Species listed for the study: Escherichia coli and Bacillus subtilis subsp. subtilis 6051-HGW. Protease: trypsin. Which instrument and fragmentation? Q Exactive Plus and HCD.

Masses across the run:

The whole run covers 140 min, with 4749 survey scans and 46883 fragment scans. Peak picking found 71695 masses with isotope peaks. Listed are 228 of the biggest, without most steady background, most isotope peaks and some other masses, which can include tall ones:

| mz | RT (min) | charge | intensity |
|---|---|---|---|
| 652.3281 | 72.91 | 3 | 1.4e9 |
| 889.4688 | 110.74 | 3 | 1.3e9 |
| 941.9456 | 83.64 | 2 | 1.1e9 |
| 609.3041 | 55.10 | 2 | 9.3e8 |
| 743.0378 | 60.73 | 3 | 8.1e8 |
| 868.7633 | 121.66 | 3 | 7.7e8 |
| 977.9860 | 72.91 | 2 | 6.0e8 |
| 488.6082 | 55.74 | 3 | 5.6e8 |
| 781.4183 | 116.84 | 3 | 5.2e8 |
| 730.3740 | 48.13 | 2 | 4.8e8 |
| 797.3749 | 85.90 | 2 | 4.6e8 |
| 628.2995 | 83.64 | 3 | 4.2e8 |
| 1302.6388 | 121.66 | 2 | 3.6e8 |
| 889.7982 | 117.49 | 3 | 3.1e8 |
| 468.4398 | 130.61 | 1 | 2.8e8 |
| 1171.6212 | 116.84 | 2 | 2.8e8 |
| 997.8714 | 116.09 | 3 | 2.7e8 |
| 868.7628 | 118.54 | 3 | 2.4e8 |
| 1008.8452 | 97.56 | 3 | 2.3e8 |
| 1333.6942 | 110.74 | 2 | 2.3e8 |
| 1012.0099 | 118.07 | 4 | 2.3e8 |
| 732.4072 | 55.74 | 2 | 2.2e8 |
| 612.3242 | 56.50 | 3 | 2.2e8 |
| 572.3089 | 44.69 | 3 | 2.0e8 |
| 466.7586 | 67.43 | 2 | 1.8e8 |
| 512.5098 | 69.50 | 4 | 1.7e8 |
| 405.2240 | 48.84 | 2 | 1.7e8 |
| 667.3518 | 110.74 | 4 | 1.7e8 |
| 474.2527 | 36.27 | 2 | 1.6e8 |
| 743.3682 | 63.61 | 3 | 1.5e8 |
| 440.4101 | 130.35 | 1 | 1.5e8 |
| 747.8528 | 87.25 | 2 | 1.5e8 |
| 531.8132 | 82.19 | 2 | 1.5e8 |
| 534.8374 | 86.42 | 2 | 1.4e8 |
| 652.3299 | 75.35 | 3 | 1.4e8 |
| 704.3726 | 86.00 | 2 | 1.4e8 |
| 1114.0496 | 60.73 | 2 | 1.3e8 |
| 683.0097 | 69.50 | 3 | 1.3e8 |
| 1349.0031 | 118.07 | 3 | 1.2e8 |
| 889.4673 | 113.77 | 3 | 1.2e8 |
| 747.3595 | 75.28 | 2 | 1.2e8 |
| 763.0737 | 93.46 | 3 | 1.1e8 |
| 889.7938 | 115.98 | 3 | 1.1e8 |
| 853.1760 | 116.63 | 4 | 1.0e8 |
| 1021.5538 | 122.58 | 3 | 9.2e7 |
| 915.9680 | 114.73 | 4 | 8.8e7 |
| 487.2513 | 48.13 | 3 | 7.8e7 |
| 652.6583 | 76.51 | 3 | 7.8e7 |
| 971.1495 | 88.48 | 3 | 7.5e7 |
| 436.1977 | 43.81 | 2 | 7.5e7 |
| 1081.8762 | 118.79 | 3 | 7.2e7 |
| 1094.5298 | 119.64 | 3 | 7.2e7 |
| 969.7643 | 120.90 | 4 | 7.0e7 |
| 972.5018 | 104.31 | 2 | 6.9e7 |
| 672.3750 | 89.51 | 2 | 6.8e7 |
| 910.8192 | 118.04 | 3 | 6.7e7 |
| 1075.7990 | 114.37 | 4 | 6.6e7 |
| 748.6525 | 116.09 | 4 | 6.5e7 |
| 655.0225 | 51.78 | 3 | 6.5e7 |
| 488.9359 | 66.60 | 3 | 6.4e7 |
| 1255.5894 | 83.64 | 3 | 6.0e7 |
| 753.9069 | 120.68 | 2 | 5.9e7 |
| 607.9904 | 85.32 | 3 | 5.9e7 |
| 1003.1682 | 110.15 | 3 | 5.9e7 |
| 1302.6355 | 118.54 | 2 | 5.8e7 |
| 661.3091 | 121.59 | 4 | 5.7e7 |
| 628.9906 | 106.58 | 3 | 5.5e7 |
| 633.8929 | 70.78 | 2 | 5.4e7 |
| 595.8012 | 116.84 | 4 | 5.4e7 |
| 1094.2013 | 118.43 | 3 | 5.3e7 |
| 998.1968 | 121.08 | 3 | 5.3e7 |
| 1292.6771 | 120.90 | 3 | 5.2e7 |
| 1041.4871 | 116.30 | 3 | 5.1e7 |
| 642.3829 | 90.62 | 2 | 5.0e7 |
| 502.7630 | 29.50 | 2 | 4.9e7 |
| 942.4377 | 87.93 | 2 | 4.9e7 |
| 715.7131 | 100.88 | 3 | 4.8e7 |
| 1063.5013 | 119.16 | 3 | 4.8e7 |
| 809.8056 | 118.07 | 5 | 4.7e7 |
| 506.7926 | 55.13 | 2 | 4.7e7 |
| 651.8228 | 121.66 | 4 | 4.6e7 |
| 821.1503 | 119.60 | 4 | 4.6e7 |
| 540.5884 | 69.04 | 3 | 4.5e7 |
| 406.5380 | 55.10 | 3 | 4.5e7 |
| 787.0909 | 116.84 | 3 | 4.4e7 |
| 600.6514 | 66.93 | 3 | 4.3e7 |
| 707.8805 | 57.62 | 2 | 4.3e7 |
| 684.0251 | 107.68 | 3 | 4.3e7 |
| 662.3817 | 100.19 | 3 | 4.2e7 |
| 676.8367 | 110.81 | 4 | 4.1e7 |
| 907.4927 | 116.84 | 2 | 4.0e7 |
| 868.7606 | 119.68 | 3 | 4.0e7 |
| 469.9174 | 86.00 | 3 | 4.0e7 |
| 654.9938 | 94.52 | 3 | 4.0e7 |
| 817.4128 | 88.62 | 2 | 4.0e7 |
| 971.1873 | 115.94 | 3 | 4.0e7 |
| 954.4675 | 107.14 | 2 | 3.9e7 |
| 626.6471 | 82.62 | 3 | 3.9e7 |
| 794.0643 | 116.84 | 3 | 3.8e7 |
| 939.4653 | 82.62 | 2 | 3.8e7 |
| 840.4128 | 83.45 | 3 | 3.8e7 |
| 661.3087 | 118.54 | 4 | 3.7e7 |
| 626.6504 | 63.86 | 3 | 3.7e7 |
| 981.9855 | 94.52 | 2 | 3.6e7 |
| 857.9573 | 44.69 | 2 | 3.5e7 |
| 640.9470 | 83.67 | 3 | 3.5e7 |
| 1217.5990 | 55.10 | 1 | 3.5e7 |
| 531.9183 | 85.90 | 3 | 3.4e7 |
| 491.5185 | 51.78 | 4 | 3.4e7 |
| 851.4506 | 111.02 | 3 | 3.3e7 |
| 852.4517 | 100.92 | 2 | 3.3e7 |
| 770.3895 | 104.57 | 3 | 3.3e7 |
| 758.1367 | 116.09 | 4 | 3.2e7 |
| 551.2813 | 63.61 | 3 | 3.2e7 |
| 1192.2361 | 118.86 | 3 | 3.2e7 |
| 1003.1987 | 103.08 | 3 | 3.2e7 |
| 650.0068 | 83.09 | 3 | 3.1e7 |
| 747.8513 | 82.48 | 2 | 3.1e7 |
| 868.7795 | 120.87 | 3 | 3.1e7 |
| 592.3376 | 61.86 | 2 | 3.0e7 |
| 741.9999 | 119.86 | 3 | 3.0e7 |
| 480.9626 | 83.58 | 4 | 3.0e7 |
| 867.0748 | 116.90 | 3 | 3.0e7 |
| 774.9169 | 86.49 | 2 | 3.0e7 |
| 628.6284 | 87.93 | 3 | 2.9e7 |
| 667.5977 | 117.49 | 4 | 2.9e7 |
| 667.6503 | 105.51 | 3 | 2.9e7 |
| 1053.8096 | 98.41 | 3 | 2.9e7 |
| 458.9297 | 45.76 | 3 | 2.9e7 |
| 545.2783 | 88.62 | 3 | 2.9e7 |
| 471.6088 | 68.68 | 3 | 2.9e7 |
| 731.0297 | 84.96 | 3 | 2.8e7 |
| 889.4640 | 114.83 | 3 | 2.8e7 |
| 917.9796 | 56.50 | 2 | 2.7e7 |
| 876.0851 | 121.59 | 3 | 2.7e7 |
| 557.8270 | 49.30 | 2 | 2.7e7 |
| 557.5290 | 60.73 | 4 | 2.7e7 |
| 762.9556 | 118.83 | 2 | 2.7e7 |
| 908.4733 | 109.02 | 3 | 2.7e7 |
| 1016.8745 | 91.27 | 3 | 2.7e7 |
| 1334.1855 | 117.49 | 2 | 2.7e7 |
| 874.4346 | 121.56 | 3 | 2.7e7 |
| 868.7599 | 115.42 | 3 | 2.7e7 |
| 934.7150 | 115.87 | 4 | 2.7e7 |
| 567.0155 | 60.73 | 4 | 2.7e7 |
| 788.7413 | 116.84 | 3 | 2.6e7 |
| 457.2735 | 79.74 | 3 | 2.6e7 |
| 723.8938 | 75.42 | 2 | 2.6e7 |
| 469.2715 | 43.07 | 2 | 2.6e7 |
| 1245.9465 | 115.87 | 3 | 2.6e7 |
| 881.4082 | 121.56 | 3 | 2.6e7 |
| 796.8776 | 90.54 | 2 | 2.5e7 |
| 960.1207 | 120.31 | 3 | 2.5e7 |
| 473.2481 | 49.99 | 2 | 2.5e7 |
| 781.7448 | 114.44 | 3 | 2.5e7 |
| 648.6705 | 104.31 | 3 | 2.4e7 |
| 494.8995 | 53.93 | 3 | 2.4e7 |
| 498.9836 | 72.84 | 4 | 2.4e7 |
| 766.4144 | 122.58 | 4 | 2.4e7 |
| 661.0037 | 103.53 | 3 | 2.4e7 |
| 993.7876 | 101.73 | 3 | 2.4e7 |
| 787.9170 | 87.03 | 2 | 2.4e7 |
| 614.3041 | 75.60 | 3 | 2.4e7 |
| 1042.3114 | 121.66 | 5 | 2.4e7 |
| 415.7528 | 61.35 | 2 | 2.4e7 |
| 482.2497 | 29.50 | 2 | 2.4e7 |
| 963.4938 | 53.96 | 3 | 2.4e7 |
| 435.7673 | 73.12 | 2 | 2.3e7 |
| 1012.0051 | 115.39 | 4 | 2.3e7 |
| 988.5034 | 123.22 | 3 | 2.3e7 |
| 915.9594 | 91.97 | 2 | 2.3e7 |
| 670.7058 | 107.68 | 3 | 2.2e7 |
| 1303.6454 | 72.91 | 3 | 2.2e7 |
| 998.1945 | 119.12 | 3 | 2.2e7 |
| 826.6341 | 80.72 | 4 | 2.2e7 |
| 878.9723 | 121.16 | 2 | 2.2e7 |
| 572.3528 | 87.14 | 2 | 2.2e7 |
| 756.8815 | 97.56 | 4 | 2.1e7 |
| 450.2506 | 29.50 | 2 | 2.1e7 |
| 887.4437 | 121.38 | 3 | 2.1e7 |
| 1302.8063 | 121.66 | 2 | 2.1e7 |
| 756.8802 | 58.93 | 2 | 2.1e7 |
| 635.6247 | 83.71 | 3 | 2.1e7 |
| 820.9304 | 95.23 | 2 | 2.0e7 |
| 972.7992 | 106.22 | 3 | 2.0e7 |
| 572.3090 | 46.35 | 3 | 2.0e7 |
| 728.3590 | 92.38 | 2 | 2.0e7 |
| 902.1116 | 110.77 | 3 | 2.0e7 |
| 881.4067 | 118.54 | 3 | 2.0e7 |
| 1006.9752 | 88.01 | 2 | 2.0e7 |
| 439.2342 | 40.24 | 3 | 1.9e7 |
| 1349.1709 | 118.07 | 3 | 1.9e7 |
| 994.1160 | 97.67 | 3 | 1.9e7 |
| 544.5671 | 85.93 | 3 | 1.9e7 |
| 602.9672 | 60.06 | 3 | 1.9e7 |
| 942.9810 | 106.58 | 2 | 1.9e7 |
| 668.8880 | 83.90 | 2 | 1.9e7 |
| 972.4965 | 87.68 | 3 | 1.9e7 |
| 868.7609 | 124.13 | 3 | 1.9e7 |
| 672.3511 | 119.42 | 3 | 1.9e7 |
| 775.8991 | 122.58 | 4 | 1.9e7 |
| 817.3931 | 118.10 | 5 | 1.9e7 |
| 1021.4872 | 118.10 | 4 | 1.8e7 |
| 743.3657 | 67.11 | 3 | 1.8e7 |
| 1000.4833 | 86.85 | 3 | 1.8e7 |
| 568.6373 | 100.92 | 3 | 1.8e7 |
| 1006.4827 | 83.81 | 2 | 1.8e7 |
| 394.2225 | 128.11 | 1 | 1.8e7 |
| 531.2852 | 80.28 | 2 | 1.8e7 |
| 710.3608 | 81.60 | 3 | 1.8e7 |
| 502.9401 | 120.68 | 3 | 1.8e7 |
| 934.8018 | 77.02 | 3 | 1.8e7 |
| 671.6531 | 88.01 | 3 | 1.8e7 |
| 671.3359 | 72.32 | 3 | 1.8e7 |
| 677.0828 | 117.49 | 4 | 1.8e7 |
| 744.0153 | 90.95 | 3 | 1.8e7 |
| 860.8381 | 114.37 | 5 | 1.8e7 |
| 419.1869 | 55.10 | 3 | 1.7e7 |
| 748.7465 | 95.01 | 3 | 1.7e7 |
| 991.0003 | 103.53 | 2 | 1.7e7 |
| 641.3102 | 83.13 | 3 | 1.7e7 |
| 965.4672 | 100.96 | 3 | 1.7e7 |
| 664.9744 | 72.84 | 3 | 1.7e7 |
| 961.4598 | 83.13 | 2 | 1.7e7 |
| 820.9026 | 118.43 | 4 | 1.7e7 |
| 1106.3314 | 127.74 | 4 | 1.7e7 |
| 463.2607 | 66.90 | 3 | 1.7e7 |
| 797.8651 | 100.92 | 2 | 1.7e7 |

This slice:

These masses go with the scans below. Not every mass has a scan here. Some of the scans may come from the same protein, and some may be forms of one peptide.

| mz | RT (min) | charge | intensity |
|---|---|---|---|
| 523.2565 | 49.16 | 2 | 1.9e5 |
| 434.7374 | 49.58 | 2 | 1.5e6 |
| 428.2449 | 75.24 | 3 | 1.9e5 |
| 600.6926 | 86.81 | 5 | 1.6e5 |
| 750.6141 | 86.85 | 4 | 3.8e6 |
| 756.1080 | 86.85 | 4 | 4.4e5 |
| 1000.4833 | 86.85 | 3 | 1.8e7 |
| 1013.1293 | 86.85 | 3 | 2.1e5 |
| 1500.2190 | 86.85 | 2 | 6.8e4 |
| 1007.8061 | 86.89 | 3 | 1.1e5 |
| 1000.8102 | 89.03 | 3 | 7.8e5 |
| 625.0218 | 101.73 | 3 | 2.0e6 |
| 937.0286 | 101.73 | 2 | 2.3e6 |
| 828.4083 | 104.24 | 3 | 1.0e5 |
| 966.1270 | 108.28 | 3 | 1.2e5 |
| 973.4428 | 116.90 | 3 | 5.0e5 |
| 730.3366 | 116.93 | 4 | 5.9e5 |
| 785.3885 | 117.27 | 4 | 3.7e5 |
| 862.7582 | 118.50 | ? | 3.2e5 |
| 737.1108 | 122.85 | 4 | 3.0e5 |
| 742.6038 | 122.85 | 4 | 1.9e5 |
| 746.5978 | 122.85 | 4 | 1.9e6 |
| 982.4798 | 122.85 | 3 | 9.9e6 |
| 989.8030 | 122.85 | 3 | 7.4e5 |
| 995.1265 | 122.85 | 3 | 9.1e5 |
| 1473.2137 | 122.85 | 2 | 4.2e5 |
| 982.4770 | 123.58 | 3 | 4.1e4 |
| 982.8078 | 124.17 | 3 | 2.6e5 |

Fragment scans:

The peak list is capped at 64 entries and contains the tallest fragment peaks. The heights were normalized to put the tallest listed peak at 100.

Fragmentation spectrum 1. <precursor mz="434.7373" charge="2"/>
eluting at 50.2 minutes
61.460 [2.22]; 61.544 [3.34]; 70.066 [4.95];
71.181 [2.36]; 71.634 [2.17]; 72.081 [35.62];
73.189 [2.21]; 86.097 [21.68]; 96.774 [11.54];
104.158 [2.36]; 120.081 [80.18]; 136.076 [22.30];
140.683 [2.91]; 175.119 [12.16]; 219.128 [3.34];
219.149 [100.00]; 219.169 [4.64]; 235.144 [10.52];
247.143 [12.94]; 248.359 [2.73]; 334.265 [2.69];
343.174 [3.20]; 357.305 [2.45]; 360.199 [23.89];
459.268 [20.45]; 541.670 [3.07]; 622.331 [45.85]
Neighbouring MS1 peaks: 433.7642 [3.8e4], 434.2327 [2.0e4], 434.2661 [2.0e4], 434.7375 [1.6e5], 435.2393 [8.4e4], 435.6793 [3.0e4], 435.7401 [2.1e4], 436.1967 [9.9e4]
Matched peaks:
- 72.081: immonium V
- 120.081: immonium F
- 136.076: immonium Y
- 175.119: y1
- 219.149: a2
- 247.143: b2
- 343.174: y3-17
- 360.199: y3
- 459.268: y4
- 622.331: y5
Assignment: FVYVANR
Certainty: 0.95
From: 6-phosphogluconolactonase (pgl, O34499)

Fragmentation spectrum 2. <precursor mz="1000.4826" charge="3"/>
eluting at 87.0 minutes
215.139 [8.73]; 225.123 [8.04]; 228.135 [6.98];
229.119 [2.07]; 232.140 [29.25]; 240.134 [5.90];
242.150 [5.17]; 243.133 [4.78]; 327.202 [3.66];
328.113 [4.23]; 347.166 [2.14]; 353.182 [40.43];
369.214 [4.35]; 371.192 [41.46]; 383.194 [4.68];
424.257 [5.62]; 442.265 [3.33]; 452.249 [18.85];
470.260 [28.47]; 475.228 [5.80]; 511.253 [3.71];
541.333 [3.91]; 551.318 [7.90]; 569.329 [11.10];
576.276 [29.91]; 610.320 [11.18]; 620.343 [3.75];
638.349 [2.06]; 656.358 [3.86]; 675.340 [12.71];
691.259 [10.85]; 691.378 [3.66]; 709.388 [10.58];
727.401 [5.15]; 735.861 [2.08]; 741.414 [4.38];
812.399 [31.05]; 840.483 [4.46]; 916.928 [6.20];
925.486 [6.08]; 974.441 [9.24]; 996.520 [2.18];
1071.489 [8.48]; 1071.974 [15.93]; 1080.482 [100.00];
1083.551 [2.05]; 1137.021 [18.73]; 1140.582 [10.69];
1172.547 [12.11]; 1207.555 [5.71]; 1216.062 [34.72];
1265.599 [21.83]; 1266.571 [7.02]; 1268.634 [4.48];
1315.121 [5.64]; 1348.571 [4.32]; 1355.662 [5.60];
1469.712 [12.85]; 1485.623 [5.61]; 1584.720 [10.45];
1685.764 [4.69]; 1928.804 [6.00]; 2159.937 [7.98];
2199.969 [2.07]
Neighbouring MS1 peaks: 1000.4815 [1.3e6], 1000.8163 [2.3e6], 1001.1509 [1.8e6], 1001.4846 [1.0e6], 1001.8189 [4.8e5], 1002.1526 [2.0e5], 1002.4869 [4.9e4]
Matched peaks:
- 215.139: a2
- 225.123: b2-18
- 228.135: int. QV
- 232.140: y2
- 242.150: int. IQ
- 243.133: b2
- 327.202: int. QVV
- 328.113: int. PDD
- 347.166: y3
- 353.182: b3-18
- 369.214: int. SAIP
- 371.192: b3
- 442.265: a4
- 452.249: b4-18
- 470.260: b4
- 475.228: y4
- 541.333: a5
- 551.318: b5-18
- 569.329: b5
- 576.276: y5
- 638.349: b6-18
- 656.358: b6
- 675.340: y6
- 691.259: int. PDDFTD
- 709.388: b7-18
- 727.401: b7
- 812.399: y7
- 840.483: b8
- 916.928: y17^2+
- 925.486: y8
- 974.441: y18^2+
- 996.520: y9
- 1071.489: y20-18^2+
- 1071.974: y20-17^2+
- 1080.482: y20^2+
- 1083.551: y10
- 1137.021: y21^2+
- 1140.582: y11
- 1172.547: y22^2+
- 1207.555: y23-17^2+
- 1216.062: y23^2+
- 1265.599: y24^2+
- 1268.634: y12
- 1315.121: y25^2+
- 1355.662: y13
- 1469.712: y14
- 1584.720: y15
- 1685.764: y16
- 2159.937: y20
Assignment: EIQVVSAIPDDFTDNSQGSAIHVTQDGR
Certainty: 0.99
From: 6-phosphogluconolactonase (pgl, O34499)

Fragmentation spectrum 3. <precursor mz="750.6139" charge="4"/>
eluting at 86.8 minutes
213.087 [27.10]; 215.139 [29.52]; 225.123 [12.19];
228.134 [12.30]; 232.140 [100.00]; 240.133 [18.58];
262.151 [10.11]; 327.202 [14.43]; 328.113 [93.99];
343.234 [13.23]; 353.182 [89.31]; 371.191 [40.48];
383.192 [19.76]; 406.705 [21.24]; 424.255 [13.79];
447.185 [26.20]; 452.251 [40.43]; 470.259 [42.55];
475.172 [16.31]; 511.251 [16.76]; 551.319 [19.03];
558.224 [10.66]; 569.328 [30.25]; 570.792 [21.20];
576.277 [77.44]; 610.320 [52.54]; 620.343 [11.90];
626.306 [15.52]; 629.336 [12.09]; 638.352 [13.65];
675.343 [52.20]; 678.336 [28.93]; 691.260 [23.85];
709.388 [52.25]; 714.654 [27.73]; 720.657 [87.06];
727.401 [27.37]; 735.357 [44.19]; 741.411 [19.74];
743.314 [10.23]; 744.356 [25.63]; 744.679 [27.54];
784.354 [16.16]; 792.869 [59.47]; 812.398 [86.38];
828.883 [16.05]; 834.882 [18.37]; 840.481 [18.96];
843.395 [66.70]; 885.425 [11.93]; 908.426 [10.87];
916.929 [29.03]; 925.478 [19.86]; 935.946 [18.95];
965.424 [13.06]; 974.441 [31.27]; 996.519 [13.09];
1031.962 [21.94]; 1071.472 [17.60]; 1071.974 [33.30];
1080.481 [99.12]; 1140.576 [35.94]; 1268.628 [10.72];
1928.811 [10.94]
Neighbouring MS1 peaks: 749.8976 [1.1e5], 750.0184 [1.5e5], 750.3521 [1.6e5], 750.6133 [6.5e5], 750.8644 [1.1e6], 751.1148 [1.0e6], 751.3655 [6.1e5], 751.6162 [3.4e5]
The same neutral mass as scan 2, in a different charge state and at about the same time. Recurring here: that scan's y7, y8, y9, y11, y12, y17^2+, y18^2+ and y20^2+.
Matched peaks:
- 213.087: int. PD
- 215.139: a2
- 225.123: b2-18
- 228.134: int. QV
- 232.140: y2
- 327.202: int. QVV
- 328.113: int. PDD
- 353.182: b3-18
- 371.191: b3
- 406.705: y7^2+
- 452.251: b4-18
- 470.259: b4
- 551.319: b5-18
- 569.328: b5
- 570.792: y11^2+
- 576.277: y5
- 626.306: y12-17^2+
- 638.352: b6-18
- 675.343: y6
- 678.336: y13^2+
- 691.260: int. PDDFTD
- 709.388: b7-18
- 720.657: y20^3+
- 727.401: b7
- 735.357: y14^2+
- 784.354: y15-17^2+
- 792.869: y15^2+
- 812.398: y7
- 834.882: y16-17^2+
- 840.481: b8
- 843.395: y16^2+
- 908.426: y17-17^2+
- 916.929: y17^2+
- 925.478: y8
- 974.441: y18^2+
- 996.519: y9
- 1031.962: y19^2+
- 1071.472: y20-18^2+
- 1071.974: y20-17^2+
- 1080.481: y20^2+
- 1140.576: y11
- 1268.628: y12
Assignment: EIQVVSAIPDDFTDNSQGSAIHVTQDGR
Certainty: 0.99
From: 6-phosphogluconolactonase (pgl, O34499)

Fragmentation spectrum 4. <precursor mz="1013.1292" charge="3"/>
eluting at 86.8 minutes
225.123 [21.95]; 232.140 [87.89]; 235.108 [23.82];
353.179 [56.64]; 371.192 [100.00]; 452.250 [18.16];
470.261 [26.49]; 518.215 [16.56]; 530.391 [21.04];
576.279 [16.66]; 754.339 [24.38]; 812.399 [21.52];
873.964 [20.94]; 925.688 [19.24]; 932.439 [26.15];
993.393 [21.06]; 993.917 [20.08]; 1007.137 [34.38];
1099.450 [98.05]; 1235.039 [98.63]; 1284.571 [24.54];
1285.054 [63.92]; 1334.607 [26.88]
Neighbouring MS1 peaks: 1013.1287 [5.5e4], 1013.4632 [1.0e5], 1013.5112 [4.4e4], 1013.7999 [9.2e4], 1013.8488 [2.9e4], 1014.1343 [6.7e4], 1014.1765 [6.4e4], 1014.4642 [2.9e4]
Matched peaks:
- 225.123: b2-18
- 232.140: y2
- 353.179: b3-18
- 371.192: b3
- 452.250: b4-18
- 470.261: b4
- 576.279: y5
- 812.399: y7
- 1007.137: parent-18^3+
- 1099.450: y20^2+
- 1235.039: y23^2+
- 1284.571: y24^2+
- 1334.607: b12-18
Assignment: EIQVVSAIPDDFTDNSQGSAIHVTQDGR plus a calcium ion in place of two protons (+37.947 Da), site not determined
Certainty: 0.40
From: 6-phosphogluconolactonase (pgl, O34499), if the peptide is right

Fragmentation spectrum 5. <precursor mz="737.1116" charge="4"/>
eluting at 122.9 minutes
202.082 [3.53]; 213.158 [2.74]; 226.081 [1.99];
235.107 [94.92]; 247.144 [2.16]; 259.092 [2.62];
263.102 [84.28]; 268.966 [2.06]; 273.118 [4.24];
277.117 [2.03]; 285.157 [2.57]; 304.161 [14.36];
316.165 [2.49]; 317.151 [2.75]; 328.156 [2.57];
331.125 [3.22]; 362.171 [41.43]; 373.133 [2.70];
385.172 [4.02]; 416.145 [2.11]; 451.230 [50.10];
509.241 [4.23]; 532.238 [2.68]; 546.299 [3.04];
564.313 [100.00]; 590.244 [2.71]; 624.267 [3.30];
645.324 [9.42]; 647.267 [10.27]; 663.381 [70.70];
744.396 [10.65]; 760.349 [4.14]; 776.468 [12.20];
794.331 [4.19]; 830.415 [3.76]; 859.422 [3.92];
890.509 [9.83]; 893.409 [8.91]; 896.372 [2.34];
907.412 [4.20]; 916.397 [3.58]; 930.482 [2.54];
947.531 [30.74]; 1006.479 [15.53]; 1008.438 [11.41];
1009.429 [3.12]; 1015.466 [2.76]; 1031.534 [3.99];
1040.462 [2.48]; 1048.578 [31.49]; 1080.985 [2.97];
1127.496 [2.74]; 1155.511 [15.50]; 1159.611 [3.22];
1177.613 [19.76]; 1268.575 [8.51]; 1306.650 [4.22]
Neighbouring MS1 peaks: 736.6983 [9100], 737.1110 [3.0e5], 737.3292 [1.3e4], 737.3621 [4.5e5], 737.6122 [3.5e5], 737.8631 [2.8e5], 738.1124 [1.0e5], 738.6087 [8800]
Matched peaks:
- 202.082: int. SN
- 213.158: int. LV
- 235.107: a2
- 247.144: int. FV
- 259.092: int. EE
- 263.102: b2
- 273.118: int. ASN
- 277.117: int. FE
- 285.157: int. GNL
- 304.161: y2
- 331.125: int. SNE
- 362.171: b3
- 373.133: int. NEE
- 385.172: int. PTEG
- 451.230: y3
- 509.241: b4
- 532.238: int. PTEGF
- 546.299: y4-18
- 564.313: y4
- 624.267: b5
- 645.324: y11-17^2+
- 663.381: y5
- 776.468: y6
- 830.415: y15-18^2+
- 890.509: y7
- 947.531: y8
- 1008.438: b9
- 1048.578: y9
- 1159.611: y10-18
- 1177.613: y10
- 1268.575: b11
Assignment: DFVFDPTEGFLVASNEETGNLVLFER
Certainty: 0.99
From: 6-phosphogluconolactonase (pgl, O34499)

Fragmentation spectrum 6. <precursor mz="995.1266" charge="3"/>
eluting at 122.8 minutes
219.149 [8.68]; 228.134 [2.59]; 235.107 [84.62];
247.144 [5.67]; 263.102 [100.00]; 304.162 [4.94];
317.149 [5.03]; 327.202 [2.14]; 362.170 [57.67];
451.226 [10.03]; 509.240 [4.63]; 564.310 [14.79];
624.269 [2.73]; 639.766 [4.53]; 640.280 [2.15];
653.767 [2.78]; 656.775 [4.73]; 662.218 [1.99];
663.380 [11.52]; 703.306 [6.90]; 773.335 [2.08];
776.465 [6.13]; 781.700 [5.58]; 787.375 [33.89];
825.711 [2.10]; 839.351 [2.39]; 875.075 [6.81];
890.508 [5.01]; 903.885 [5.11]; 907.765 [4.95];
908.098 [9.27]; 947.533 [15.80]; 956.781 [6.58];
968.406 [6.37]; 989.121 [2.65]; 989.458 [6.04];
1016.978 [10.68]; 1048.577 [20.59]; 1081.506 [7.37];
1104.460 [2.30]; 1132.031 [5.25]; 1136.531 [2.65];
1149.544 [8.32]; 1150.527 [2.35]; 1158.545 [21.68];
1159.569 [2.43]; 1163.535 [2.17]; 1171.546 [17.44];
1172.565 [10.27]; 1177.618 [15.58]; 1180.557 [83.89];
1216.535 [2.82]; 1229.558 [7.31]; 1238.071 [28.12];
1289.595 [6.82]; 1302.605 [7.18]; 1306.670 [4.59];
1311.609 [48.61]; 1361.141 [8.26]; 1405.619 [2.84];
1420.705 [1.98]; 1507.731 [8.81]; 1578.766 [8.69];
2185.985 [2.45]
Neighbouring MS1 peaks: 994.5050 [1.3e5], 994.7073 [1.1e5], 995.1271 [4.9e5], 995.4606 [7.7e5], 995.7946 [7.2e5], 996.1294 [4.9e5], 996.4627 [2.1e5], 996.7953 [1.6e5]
Against scan 5, the neutral mass is about 37.94 Da heavier. Recurring here: scan 5's y3, y4, y5, y6, y7, y8, y9 and y10.
Matched peaks:
- 219.149: int. FV-28
- 228.134: int. NL
- 235.107: a2
- 247.144: int. FV
- 263.102: b2
- 304.162: y2
- 327.202: int. NLV
- 362.170: b3
- 451.226: y3
- 509.240: b4
- 564.310: y4
- 624.269: b5
- 663.380: y5
- 703.306: b6-18
- 776.465: y6
- 890.508: y7
- 907.765: y24^3+
- 908.098: y24^3+ isotope
- 947.533: y8
- 956.781: y25^3+
- 989.121: parent-18^3+
- 989.458: parent-17^3+
- 1048.577: y9
- 1081.506: y19^2+
- 1132.031: y20^2+
- 1171.546: y21-18^2+
- 1177.618: y10
- 1180.557: y21^2+
- 1229.558: y22-17^2+
- 1238.071: y22^2+
- 1302.605: y23-18^2+
- 1306.670: y11
- 1311.609: y23^2+
- 1361.141: y24^2+
- 1420.705: y12
- 1507.731: y13
- 1578.766: y14
Assignment: DFVFDPTEGFLVASNEETGNLVLFER with a calcium ion in place of two protons (+37.947 Da); the site is not settled
Certainty: 0.90
From: 6-phosphogluconolactonase (pgl, O34499)

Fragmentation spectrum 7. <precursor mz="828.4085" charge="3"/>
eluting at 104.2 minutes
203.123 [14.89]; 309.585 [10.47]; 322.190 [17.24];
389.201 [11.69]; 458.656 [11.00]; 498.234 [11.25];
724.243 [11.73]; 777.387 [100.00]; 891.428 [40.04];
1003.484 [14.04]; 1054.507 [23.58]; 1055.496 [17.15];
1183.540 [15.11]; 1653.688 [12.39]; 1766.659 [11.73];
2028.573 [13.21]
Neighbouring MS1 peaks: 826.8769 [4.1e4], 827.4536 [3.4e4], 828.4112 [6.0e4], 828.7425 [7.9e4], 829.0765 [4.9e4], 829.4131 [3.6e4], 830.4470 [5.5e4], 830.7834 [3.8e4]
Matched peaks:
- 203.123: a2
- 322.190: y2
- 389.201: y7^2+
- 777.387: y7
- 891.428: y8
- 1003.484: b9
- 1054.507: y9
- 1183.540: y10
Assignment: VMTELSNEVIALEYNPTAGEFR
Certainty: 0.90
From: 6-phosphogluconolactonase (pgl, O34499)

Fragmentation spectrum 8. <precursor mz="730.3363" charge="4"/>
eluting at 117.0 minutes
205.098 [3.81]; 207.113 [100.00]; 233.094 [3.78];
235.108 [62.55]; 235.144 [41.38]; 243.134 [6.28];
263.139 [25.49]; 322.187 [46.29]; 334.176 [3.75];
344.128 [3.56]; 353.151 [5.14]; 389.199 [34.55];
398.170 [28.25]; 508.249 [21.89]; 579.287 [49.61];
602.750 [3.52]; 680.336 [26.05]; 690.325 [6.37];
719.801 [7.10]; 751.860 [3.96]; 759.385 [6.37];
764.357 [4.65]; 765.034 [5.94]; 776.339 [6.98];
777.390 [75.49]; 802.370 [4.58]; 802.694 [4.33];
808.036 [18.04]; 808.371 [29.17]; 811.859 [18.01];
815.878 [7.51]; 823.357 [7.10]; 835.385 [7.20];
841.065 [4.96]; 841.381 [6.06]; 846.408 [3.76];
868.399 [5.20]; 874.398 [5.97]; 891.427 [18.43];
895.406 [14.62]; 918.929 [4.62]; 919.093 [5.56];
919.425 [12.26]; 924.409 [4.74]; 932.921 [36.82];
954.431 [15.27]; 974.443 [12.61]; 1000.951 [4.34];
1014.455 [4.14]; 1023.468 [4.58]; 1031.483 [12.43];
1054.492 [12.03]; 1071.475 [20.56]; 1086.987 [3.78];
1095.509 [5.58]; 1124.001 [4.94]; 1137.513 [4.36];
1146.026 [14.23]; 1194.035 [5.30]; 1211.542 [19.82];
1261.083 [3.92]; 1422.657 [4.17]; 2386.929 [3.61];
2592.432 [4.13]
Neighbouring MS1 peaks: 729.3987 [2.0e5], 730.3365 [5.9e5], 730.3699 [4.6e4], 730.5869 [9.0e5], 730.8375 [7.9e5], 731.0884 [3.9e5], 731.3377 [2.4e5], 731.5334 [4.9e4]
Compared with scan 7, this peptide measures about 435.11 Da heavier. Recurring here: scan 7's y2, y7, y7^2+, y8 and y9.
Matched peaks:
- 207.113: a2
- 233.094: int. MT
- 235.108: b2
- 235.144: int. YV-28
- 243.134: int. EL
- 263.139: int. YV
- 322.187: y2
- 334.176: int. AYV
- 389.199: y7^2+
- 398.170: b3
- 508.249: y4
- 579.287: y5
- 680.336: y6
- 759.385: y7-18
- 777.390: y7
- 874.398: y8-17
- 891.427: y8
- 974.443: y17^2+
- 1054.492: y9
- 1086.987: y19-17^2+
- 1095.509: y19^2+
- 1137.513: y20-17^2+
- 1146.026: y20^2+
- 1211.542: y21^2+
- 1261.083: y22^2+
Assignment: YAYVMTELSNEVIALEYNPTAGEFR and a calcium ion in place of two protons (+37.947 Da), position not fixed by the fragments
Certainty: 0.90
From: 6-phosphogluconolactonase (pgl, O34499)

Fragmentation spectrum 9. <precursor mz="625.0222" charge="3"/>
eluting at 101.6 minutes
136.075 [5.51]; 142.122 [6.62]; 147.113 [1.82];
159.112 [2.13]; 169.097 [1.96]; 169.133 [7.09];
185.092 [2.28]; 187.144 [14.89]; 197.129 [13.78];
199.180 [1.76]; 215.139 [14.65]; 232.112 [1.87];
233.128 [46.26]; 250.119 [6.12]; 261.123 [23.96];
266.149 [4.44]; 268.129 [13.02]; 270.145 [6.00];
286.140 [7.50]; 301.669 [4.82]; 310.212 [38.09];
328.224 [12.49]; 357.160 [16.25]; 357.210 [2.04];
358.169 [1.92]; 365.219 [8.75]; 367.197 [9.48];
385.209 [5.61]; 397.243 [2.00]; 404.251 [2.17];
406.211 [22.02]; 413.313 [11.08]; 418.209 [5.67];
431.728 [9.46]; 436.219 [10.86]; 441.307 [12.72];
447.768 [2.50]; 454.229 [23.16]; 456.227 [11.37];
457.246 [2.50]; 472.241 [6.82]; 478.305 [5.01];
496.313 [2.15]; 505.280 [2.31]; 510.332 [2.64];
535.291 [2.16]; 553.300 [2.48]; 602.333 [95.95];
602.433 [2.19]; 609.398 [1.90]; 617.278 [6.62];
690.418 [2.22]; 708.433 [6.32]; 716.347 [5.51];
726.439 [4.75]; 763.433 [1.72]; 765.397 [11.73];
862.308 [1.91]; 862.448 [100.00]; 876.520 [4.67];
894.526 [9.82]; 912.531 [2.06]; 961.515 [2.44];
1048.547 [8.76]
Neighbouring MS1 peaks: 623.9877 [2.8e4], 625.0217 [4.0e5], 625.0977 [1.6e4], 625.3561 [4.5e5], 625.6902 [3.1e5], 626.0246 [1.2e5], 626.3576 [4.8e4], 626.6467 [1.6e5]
Matched peaks:
- 136.075: immonium Y
- 147.113: y1
- 185.092: int. PS
- 187.144: a2
- 197.129: b2-18
- 215.139: b2
- 233.128: int. PY-28
- 261.123: int. PY
- 268.129: int. PST-18
- 286.140: int. PST
- 301.669: y5^2+
- 310.212: b3-18
- 328.224: b3
- 357.160: int. PVC(cam)
- 385.209: int. PSTV
- 406.211: y3
- 413.313: a4
- 431.728: y7^2+
- 441.307: b4
- 456.227: int. PVC(cam)V
- 457.246: int. VPYP
- 472.241: int. PSTVS
- 505.280: y4
- 602.333: y5
- 617.278: int. PYPVC(cam)
- 708.433: b7-18
- 716.347: int. PYPVC(cam)V
- 726.439: b7
- 765.397: y6
- 862.448: y7
- 894.526: b9-18
- 912.531: b9
- 961.515: y8
- 1048.547: y9
Assignment: LTLLPSTVSVPYPVC(cam)VK
Certainty: 0.99
From: 6-phosphogluconolactonase (pgl, O34499)

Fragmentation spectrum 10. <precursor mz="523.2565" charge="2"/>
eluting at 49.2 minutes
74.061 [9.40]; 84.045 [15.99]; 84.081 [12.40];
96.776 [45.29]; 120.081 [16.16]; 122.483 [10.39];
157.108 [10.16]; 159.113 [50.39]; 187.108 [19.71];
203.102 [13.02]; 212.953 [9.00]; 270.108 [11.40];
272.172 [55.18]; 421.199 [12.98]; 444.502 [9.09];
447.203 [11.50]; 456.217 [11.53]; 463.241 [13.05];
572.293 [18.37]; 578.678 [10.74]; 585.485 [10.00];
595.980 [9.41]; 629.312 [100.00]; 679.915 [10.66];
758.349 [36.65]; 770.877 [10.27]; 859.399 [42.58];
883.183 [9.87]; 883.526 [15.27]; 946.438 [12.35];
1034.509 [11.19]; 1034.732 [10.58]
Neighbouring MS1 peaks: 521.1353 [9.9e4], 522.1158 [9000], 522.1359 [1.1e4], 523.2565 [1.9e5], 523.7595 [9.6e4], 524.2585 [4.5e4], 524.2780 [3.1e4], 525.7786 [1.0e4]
Matched peaks:
- 74.061: immonium T
- 84.045: immonium E-18
- 157.108: y1-18
- 159.113: a2
- 187.108: b2
- 272.172: y2
- 421.199: y7-18^2+
- 572.293: y4
- 629.312: y5
- 758.349: y6
- 859.399: y7
- 946.438: y8
Assignment: VSTEGNWPR
Certainty: 0.99
From: 6-phosphogluconolactonase (pgl, O34499)

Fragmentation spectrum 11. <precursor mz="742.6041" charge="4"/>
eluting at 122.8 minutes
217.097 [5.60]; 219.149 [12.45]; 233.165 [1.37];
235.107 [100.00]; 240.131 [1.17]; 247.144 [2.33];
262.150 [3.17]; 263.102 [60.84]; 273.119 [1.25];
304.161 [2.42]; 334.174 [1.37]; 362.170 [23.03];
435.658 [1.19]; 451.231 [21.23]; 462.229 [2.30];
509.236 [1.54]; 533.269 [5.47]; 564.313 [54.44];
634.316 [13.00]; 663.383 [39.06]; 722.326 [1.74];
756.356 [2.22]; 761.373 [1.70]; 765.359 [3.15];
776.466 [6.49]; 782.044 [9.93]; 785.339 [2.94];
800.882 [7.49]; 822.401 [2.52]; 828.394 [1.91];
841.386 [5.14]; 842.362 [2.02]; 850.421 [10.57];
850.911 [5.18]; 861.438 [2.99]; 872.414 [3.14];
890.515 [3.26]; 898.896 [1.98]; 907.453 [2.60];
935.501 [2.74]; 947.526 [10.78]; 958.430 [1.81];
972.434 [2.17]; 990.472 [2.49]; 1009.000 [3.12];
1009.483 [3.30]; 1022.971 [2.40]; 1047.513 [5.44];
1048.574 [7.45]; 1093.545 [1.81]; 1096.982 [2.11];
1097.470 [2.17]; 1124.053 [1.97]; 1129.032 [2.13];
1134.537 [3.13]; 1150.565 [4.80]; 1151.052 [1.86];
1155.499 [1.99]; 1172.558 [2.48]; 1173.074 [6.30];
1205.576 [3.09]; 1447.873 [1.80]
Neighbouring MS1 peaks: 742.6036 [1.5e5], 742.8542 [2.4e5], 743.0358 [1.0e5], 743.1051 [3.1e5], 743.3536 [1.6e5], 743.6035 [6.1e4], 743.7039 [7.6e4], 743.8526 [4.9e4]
Compared with scan 5, the neutral mass is about 21.97 Da heavier. Recurring here: scan 5's y2, y3, y4, y5, y6, y7, y8 and y9.
Matched peaks:
- 219.149: int. FV-28
- 235.107: a2
- 247.144: int. FV
- 263.102: b2
- 273.119: int. ASN
- 304.161: y2
- 334.174: a3
- 362.170: b3
- 451.231: y3
- 509.236: b4
- 564.313: y4
- 663.383: y5
- 756.356: y13-18^2+
- 765.359: y13^2+
- 776.466: y6
- 800.882: y14^2+
- 850.421: y15^2+
- 890.515: y7
- 947.526: y8
- 1009.000: y18^2+
- 1048.574: y9
- 1124.053: y20^2+
- 1155.499: b10
- 1172.558: y21^2+
Assignment: DFVFDPTEGFLVASNEETGNLVLFER with a sodium ion in place of a proton (+21.982 Da); the site is not settled
Certainty: 0.90
From: 6-phosphogluconolactonase (pgl, O34499)

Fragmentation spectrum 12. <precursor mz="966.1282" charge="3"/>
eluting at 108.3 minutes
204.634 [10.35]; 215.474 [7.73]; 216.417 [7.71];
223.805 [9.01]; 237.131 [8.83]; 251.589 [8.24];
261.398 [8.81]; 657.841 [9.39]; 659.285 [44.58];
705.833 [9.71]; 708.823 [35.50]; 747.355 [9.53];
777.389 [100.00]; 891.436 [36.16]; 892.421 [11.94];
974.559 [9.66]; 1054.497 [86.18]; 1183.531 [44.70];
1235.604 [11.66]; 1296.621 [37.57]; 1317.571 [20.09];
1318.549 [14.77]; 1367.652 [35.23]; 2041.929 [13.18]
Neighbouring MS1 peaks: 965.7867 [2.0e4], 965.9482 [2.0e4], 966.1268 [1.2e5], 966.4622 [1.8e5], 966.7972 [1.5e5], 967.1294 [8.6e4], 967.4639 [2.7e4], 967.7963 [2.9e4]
Compared with scan 8, this peptide measures about 21.95 Da lighter. The peaks in common include that scan's y7, y8 and y9.
Matched peaks:
- 777.389: y7
- 891.436: y8
- 1054.497: y9
- 1183.531: y10
- 1296.621: y11
- 1317.571: b11
- 1367.652: y12
Assignment: YAYVM(ox)TELSNEVIALEYNPTAGEFR
Certainty: 0.90
From: 6-phosphogluconolactonase (pgl, O34499)

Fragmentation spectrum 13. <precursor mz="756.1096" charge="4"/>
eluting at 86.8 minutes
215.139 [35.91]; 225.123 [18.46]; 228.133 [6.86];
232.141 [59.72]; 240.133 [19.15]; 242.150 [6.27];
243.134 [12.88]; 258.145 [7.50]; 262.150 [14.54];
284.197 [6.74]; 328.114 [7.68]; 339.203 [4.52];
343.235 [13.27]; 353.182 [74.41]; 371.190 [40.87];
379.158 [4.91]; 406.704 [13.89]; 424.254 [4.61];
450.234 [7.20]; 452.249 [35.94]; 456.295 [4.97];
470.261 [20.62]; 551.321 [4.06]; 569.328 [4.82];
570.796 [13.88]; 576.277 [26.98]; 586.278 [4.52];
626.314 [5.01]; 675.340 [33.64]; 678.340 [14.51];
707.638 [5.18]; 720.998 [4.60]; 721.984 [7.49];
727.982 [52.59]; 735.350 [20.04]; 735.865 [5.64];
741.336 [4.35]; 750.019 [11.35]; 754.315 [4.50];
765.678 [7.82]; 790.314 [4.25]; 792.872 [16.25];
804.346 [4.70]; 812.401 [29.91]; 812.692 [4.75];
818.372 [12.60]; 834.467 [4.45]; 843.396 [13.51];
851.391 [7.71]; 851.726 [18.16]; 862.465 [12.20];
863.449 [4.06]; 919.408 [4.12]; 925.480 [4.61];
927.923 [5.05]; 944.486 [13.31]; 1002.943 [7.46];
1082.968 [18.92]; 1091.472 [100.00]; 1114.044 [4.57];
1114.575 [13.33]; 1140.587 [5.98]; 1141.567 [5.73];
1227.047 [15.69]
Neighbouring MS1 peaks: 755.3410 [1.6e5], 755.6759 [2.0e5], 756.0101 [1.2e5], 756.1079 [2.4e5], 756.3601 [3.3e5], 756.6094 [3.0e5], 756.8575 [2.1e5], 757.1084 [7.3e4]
Compared with scan 3, this peptide measures about 21.98 Da heavier. The peaks in common include that scan's y7^2+, y8, y11, y11^2+, y13^2+, y14^2+, y15^2+ and y16^2+. Shifted by that mass, divided by the ion's charge: scan 3's y20^2+ to 1091.472, y20^3+ to 727.982.
Matched peaks:
- 215.139: a2
- 225.123: b2-18
- 228.133: int. QV
- 232.141: y2
- 240.133: int. VSA-18
- 242.150: int. IQ
- 243.134: b2
- 258.145: int. VSA
- 353.182: b3-18
- 371.190: b3
- 406.704: y7^2+
- 452.249: b4-18
- 470.261: b4
- 551.321: b5-18
- 569.328: b5
- 570.796: y11^2+
- 576.277: y5
- 626.314: y12-17^2+
- 675.340: y6
- 678.340: y13^2+
- 727.982: y20^3+
- 735.350: y14^2+
- 765.678: y21^3+
- 792.872: y15^2+
- 812.401: y7
- 818.372: y23^3+
- 843.396: y16^2+
- 851.391: y24^3+
- 851.726: y24^3+ isotope
- 925.480: y8
- 1082.968: y20-17^2+
- 1091.472: y20^2+
- 1140.587: y11
- 1227.047: y23^2+
Assignment: EIQVVSAIPDDFTDNSQGSAIHVTQDGR plus a sodium ion in place of a proton (+21.982 Da), site not determined
Certainty: 0.90
From: 6-phosphogluconolactonase (pgl, O34499)

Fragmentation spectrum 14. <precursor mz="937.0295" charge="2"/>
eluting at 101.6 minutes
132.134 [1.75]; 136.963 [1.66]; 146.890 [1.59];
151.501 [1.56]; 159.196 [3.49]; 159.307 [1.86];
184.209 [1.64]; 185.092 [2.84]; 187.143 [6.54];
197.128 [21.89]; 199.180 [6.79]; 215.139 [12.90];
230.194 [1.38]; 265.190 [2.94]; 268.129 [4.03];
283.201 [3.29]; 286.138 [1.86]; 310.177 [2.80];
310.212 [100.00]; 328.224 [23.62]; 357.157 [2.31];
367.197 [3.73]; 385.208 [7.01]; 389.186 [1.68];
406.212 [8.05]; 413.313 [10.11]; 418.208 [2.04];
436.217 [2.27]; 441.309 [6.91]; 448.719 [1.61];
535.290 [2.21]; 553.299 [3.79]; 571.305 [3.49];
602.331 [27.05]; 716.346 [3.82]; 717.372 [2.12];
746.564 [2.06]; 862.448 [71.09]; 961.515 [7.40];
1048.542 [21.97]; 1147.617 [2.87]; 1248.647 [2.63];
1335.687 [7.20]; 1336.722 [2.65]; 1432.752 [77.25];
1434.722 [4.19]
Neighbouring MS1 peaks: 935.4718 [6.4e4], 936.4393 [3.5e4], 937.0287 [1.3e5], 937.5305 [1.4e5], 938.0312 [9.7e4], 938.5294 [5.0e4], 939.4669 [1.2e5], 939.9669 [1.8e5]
The same neutral mass as scan 9, at another charge and at about the same time. Shared peaks include that scan's b2, b3, b4, y3, y5, y7, y8 and y9.
Matched peaks:
- 185.092: int. PS
- 187.143: a2
- 197.128: b2-18
- 215.139: b2
- 268.129: int. PST-18
- 286.138: int. PST
- 310.212: b3-18
- 328.224: b3
- 357.157: int. PVC(cam)
- 385.208: int. PSTV
- 389.186: y3-17
- 406.212: y3
- 413.313: a4
- 441.309: b4
- 571.305: int. PSTVSV
- 602.331: y5
- 716.346: int. PYPVC(cam)V
- 862.448: y7
- 961.515: y8
- 1048.542: y9
- 1147.617: y10
- 1248.647: y11
- 1335.687: y12
- 1432.752: y13
Assignment: LTLLPSTVSVPYPVC(cam)VK
Certainty: 0.99
From: 6-phosphogluconolactonase (pgl, O34499)

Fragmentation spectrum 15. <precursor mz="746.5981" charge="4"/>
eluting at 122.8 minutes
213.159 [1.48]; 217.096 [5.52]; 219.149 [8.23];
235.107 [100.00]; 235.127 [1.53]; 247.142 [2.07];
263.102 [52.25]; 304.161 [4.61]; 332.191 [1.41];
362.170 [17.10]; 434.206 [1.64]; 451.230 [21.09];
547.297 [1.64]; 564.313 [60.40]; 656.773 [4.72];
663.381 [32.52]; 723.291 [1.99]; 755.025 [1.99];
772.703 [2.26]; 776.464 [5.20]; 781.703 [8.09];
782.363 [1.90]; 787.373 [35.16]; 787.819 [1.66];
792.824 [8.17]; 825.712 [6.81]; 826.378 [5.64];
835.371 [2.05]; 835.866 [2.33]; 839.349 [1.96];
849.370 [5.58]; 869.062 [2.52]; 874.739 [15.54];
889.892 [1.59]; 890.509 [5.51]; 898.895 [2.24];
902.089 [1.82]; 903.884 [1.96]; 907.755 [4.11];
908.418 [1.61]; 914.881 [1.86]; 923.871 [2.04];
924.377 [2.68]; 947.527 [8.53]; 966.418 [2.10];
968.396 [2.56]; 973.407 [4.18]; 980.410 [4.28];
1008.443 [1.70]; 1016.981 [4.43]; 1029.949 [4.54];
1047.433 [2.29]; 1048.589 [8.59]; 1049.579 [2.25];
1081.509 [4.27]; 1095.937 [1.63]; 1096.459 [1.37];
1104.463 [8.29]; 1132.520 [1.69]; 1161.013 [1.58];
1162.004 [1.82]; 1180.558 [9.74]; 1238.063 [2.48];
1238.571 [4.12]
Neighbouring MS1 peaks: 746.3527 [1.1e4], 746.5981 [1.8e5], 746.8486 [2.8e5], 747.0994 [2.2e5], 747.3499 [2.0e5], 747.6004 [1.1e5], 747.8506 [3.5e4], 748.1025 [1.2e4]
Same neutral mass as scan 6, at another charge and at about the same time. A modification may sit on another residue here, which would move the fragments between the two sites. The peaks in common include scan 6's y5, y6, y7, y8, y9, y19^2+, y21^2+ and y22^2+.
Matched peaks:
- 213.159: int. LV
- 219.149: int. FV-28
- 235.107: a2
- 247.142: int. FV
- 263.102: b2
- 304.161: y2
- 332.191: y5^2+
- 362.170: b3
- 434.206: y3-17
- 451.230: y3
- 564.313: y4
- 663.381: y5
- 776.464: y6
- 890.509: y7
- 947.527: y8
- 1016.981: y18^2+
- 1048.589: y9
- 1081.509: y19^2+
- 1180.558: y21^2+
- 1238.063: y22^2+
- 1238.571: y22^2+ isotope
Assignment: DFVFDPTEGFLVASNEETGNLVLFER, carrying a calcium ion in place of two protons (+37.947 Da) at an undetermined site
Certainty: 0.90
From: 6-phosphogluconolactonase (pgl, O34499)

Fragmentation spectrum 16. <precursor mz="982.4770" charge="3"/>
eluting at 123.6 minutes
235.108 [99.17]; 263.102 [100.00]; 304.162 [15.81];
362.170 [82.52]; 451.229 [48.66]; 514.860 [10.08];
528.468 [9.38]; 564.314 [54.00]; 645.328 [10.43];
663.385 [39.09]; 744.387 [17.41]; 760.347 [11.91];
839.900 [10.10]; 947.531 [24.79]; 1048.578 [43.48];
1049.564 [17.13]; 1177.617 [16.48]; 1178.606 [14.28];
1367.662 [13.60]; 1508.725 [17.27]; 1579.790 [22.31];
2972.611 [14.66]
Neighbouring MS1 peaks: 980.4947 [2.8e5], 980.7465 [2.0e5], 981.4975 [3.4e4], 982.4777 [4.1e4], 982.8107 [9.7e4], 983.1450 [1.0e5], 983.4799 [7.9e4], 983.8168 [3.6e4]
The same neutral mass as scan 5, at another charge. Recurring here: scan 5's b3, y2, y3, y4, y5, y8, y9 and y10.
Matched peaks:
- 235.108: a2
- 263.102: b2
- 304.162: y2
- 362.170: b3
- 451.229: y3
- 564.314: y4
- 645.328: y11-17^2+
- 663.385: y5
- 947.531: y8
- 1048.578: y9
- 1177.617: y10
- 1367.662: b12
Assignment: DFVFDPTEGFLVASNEETGNLVLFER
Certainty: 0.90
From: 6-phosphogluconolactonase (pgl, O34499)

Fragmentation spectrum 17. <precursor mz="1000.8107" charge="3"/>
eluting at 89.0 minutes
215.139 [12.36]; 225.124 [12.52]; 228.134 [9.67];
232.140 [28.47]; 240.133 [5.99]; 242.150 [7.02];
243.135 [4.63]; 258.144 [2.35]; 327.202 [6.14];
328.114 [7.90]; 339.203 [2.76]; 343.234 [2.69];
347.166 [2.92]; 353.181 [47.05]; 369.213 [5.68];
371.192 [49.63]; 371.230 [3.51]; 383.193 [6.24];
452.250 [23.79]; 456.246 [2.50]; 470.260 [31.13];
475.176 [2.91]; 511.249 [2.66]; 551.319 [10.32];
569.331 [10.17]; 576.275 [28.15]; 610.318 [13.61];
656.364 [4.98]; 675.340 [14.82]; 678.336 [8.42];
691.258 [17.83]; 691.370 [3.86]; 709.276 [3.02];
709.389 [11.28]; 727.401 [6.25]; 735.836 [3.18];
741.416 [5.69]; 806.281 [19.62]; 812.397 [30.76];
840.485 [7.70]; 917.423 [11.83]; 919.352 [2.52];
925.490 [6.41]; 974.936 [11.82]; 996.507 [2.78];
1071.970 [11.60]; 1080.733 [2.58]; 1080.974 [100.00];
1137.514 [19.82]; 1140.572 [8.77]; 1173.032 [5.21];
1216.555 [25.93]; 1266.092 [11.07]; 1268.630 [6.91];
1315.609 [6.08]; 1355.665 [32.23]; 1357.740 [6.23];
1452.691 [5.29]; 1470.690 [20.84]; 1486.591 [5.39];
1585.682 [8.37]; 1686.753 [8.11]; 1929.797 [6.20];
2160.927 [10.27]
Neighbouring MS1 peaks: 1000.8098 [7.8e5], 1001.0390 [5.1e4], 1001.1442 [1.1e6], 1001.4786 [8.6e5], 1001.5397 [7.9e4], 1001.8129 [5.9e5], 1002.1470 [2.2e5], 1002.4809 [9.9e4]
Against scan 3, the neutral mass is about 0.98 Da heavier. The peaks in common include that scan's y5, y6, y7, y8, y9, y11, y12 and y13^2+. Moved by the same mass, divided by the ion's charge: that scan's y14^2+ to 735.836, y17^2+ to 917.423, y18^2+ to 974.936, y20^2+ to 1080.974.
Matched peaks:
- 215.139: a2
- 225.124: b2-18
- 228.134: int. QV
- 232.140: y2
- 240.133: int. VSA-18
- 242.150: int. IQ
- 243.135: b2
- 258.144: int. VSA
- 327.202: int. QVV
- 328.114: int. PDD
- 347.166: y3
- 353.181: b3-18
- 369.213: int. SAIP
- 371.192: b3
- 371.230: int. VSAI
- 452.250: b4-18
- 470.260: b4
- 551.319: b5-18
- 569.331: b5
- 576.275: y5
- 656.364: b6
- 675.340: y6
- 678.336: y13^2+
- 691.258: int. PDDFTD
- 709.389: b7-18
- 727.401: b7
- 735.836: y14^2+
- 812.397: y7
- 840.485: b8
- 917.423: y17^2+
- 925.490: y8
- 974.936: y18^2+
- 996.507: y9
- 1071.970: y20-18^2+
- 1080.974: y20^2+
- 1137.514: y21^2+
- 1140.572: y11
- 1173.032: y22^2+
- 1216.555: y23^2+
- 1266.092: y24^2+
- 1268.630: y12
- 1315.609: y25^2+
- 1355.665: y13
- 1452.691: y14-18
- 1470.690: y14
- 1686.753: y16
- 2160.927: y20
Assignment: EIQVVSAIPDDFTDN(deam)SQGSAIHVTQDGR
Certainty: 0.99
From: 6-phosphogluconolactonase (pgl, O34499)

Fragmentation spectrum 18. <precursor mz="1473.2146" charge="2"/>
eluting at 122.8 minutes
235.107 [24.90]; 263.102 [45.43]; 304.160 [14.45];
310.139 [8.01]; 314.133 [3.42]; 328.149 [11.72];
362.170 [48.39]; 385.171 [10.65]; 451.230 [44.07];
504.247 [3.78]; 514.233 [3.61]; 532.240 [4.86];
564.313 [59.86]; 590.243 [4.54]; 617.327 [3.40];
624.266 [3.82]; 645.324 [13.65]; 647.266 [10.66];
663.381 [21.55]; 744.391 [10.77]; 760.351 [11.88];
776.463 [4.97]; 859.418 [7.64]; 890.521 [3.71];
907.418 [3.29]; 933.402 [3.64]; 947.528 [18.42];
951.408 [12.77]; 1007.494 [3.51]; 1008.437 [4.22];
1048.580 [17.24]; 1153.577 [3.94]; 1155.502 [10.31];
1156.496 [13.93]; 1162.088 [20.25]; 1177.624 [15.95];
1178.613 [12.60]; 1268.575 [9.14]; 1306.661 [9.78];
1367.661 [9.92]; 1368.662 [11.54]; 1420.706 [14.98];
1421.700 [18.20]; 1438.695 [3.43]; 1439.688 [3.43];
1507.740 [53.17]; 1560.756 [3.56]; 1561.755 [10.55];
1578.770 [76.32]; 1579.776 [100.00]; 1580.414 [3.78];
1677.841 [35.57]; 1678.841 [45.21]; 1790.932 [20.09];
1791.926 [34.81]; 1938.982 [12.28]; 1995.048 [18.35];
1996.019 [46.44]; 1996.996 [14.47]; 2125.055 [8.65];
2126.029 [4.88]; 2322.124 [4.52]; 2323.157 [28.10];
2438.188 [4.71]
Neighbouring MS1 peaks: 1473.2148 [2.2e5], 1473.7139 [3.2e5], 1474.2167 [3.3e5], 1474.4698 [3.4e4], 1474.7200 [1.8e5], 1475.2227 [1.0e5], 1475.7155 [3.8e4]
The same neutral mass as scan 5, in a different charge state and at about the same time. The peaks in common include that scan's y3, y4, y5, y6, y7, y8, y9 and y10.
Matched peaks:
- 235.107: a2
- 263.102: b2
- 304.160: y2
- 310.139: int. PTE-18
- 314.133: int. DPT
- 328.149: int. PTE
- 362.170: b3
- 385.171: int. PTEG
- 451.230: y3
- 532.240: int. PTEGF
- 564.313: y4
- 624.266: b5
- 645.324: int. PTEGFL
- 663.381: y5
- 776.463: y6
- 890.521: y7
- 933.402: b8-18
- 947.528: y8
- 951.408: b8
- 1008.437: b9
- 1048.580: y9
- 1155.502: b10
- 1156.496: b10 isotope
- 1177.624: y10
- 1268.575: b11
- 1306.661: y11
- 1367.661: b12
- 1368.662: b12 isotope
- 1420.706: y12
- 1421.700: y12 isotope
- 1438.695: b13
- 1439.688: b13 isotope
- 1507.740: y13
- 1560.756: y14-18
- 1561.755: y14-17
- 1578.770: y14
- 1579.776: y14 isotope
- 1677.841: y15
- 1678.841: y15 isotope
- 1790.932: y16
- 1791.926: y16 isotope
- 1995.048: y18
- 2322.124: y21
Assignment: DFVFDPTEGFLVASNEETGNLVLFER
Certainty: 0.99
From: 6-phosphogluconolactonase (pgl, O34499)

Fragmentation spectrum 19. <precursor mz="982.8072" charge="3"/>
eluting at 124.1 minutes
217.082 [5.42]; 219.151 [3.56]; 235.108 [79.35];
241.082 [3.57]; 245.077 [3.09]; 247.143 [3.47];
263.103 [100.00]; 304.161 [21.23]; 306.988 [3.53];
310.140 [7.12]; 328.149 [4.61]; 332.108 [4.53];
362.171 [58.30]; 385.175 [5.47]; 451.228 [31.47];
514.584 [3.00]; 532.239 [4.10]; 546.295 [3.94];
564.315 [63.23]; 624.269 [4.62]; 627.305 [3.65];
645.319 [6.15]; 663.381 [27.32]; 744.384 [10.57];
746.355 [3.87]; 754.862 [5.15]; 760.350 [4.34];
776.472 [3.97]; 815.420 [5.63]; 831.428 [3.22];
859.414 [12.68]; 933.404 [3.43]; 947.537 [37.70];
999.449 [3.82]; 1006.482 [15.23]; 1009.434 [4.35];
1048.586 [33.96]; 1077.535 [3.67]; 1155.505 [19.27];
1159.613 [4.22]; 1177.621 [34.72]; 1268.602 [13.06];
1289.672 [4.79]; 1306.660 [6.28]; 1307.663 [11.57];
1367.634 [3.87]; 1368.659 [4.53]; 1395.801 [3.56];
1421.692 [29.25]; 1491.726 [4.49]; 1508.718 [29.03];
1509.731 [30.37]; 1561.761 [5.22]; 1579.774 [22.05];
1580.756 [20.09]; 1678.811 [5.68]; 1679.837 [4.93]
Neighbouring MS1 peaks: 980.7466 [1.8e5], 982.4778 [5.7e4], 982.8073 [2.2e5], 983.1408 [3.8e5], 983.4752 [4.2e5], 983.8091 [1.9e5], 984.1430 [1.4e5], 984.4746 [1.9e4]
Compared with scan 5, the neutral mass is about 0.98 Da heavier. The peaks in common include that scan's y2, y3, y4, y5, y6, y8, y9 and y10.
Matched peaks:
- 217.082: int. N(deam)E-28
- 219.151: int. FV-28
- 235.108: a2
- 245.077: int. N(deam)E
- 247.143: int. FV
- 263.103: b2
- 304.161: y2
- 310.140: int. PTE-18
- 328.149: int. PTE
- 332.108: int. SN(deam)E
- 362.171: b3
- 385.175: int. PTEG
- 451.228: y3
- 532.239: int. PTEGF
- 546.295: y4-18
- 564.315: y4
- 624.269: b5
- 645.319: y11-17^2+
- 663.381: y5
- 746.355: y13-17^2+
- 754.862: y13^2+
- 776.472: y6
- 933.404: b8-18
- 947.537: y8
- 1048.586: y9
- 1155.505: b10
- 1159.613: y10-18
- 1177.621: y10
- 1268.602: b11
- 1306.660: y11
- 1367.634: b12
- 1421.692: y12
- 1508.718: y13
- 1509.731: y13 isotope
- 1561.761: y14-18
- 1579.774: y14
- 1678.811: y15
Assignment: DFVFDPTEGFLVASN(deam)EETGNLVLFER
Certainty: 0.98
From: 6-phosphogluconolactonase (pgl, O34499)

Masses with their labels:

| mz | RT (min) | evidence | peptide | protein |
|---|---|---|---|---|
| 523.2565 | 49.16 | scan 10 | VSTEGNWPR | pgl |
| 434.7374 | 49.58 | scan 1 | FVYVANR | pgl |
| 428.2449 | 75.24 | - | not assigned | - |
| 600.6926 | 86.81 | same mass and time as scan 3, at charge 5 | EIQVVSAIPDDFTDNSQGSAIHVTQDGR | pgl |
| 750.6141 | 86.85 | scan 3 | EIQVVSAIPDDFTDNSQGSAIHVTQDGR | pgl |
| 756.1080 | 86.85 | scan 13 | EIQVVSAIPDDFTDNSQGSAIHVTQDGR with a sodium ion in place of a proton (+21.982 Da) (unlocalised) | pgl |
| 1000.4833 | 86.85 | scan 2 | EIQVVSAIPDDFTDNSQGSAIHVTQDGR | pgl |
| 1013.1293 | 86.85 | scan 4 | EIQVVSAIPDDFTDNSQGSAIHVTQDGR plus a calcium ion in place of two protons (+37.947 Da), site not determined (only a guess) | pgl, if the peptide is right |
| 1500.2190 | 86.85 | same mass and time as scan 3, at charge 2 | EIQVVSAIPDDFTDNSQGSAIHVTQDGR | pgl |
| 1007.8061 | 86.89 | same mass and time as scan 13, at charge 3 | EIQVVSAIPDDFTDNSQGSAIHVTQDGR and a sodium ion in place of a proton (+21.982 Da), position not fixed by the fragments | pgl |
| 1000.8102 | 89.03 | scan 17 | EIQVVSAIPDDFTDN(deam)SQGSAIHVTQDGR | pgl |
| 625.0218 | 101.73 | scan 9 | LTLLPSTVSVPYPVC(cam)VK | pgl |
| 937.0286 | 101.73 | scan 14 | LTLLPSTVSVPYPVC(cam)VK | pgl |
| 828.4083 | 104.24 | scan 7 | VMTELSNEVIALEYNPTAGEFR | pgl |
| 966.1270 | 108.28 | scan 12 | YAYVM(ox)TELSNEVIALEYNPTAGEFR | pgl |
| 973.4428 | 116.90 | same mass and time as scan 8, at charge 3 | YAYVMTELSNEVIALEYNPTAGEFR + a calcium ion in place of two protons (+37.947 Da) (site open) | pgl |
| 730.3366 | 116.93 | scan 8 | YAYVMTELSNEVIALEYNPTAGEFR plus a calcium ion in place of two protons (+37.947 Da), site not determined | pgl |
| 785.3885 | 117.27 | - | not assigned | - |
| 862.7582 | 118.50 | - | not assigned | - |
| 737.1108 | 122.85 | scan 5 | DFVFDPTEGFLVASNEETGNLVLFER | pgl |
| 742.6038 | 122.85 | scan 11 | DFVFDPTEGFLVASNEETGNLVLFER + a sodium ion in place of a proton (+21.982 Da) (site open) | pgl |
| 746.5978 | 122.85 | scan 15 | DFVFDPTEGFLVASNEETGNLVLFER, carrying a calcium ion in place of two protons (+37.947 Da) at an undetermined site | pgl |
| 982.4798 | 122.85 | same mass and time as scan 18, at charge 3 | DFVFDPTEGFLVASNEETGNLVLFER | pgl |
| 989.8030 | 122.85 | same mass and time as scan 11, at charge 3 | DFVFDPTEGFLVASNEETGNLVLFER + a sodium ion in place of a proton (+21.982 Da) (site open) | pgl |
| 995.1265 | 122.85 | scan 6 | DFVFDPTEGFLVASNEETGNLVLFER + a calcium ion in place of two protons (+37.947 Da) (site open) | pgl |
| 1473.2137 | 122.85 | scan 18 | DFVFDPTEGFLVASNEETGNLVLFER | pgl |
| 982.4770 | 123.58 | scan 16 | DFVFDPTEGFLVASNEETGNLVLFER | pgl |
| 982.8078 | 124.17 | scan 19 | DFVFDPTEGFLVASN(deam)EETGNLVLFER | pgl |

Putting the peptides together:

- Scans 1, 2, 3, 5, 6, 7, 8, 9, 10, 11, 12, 13, 14, 15, 16, 17, 18 and 19: 7 peptides of 6-phosphogluconolactonase (pgl, O34499). These scans cover residues 205-264, 287-321 and 328-344 of its 349 residues. Scan 4 may belong here too.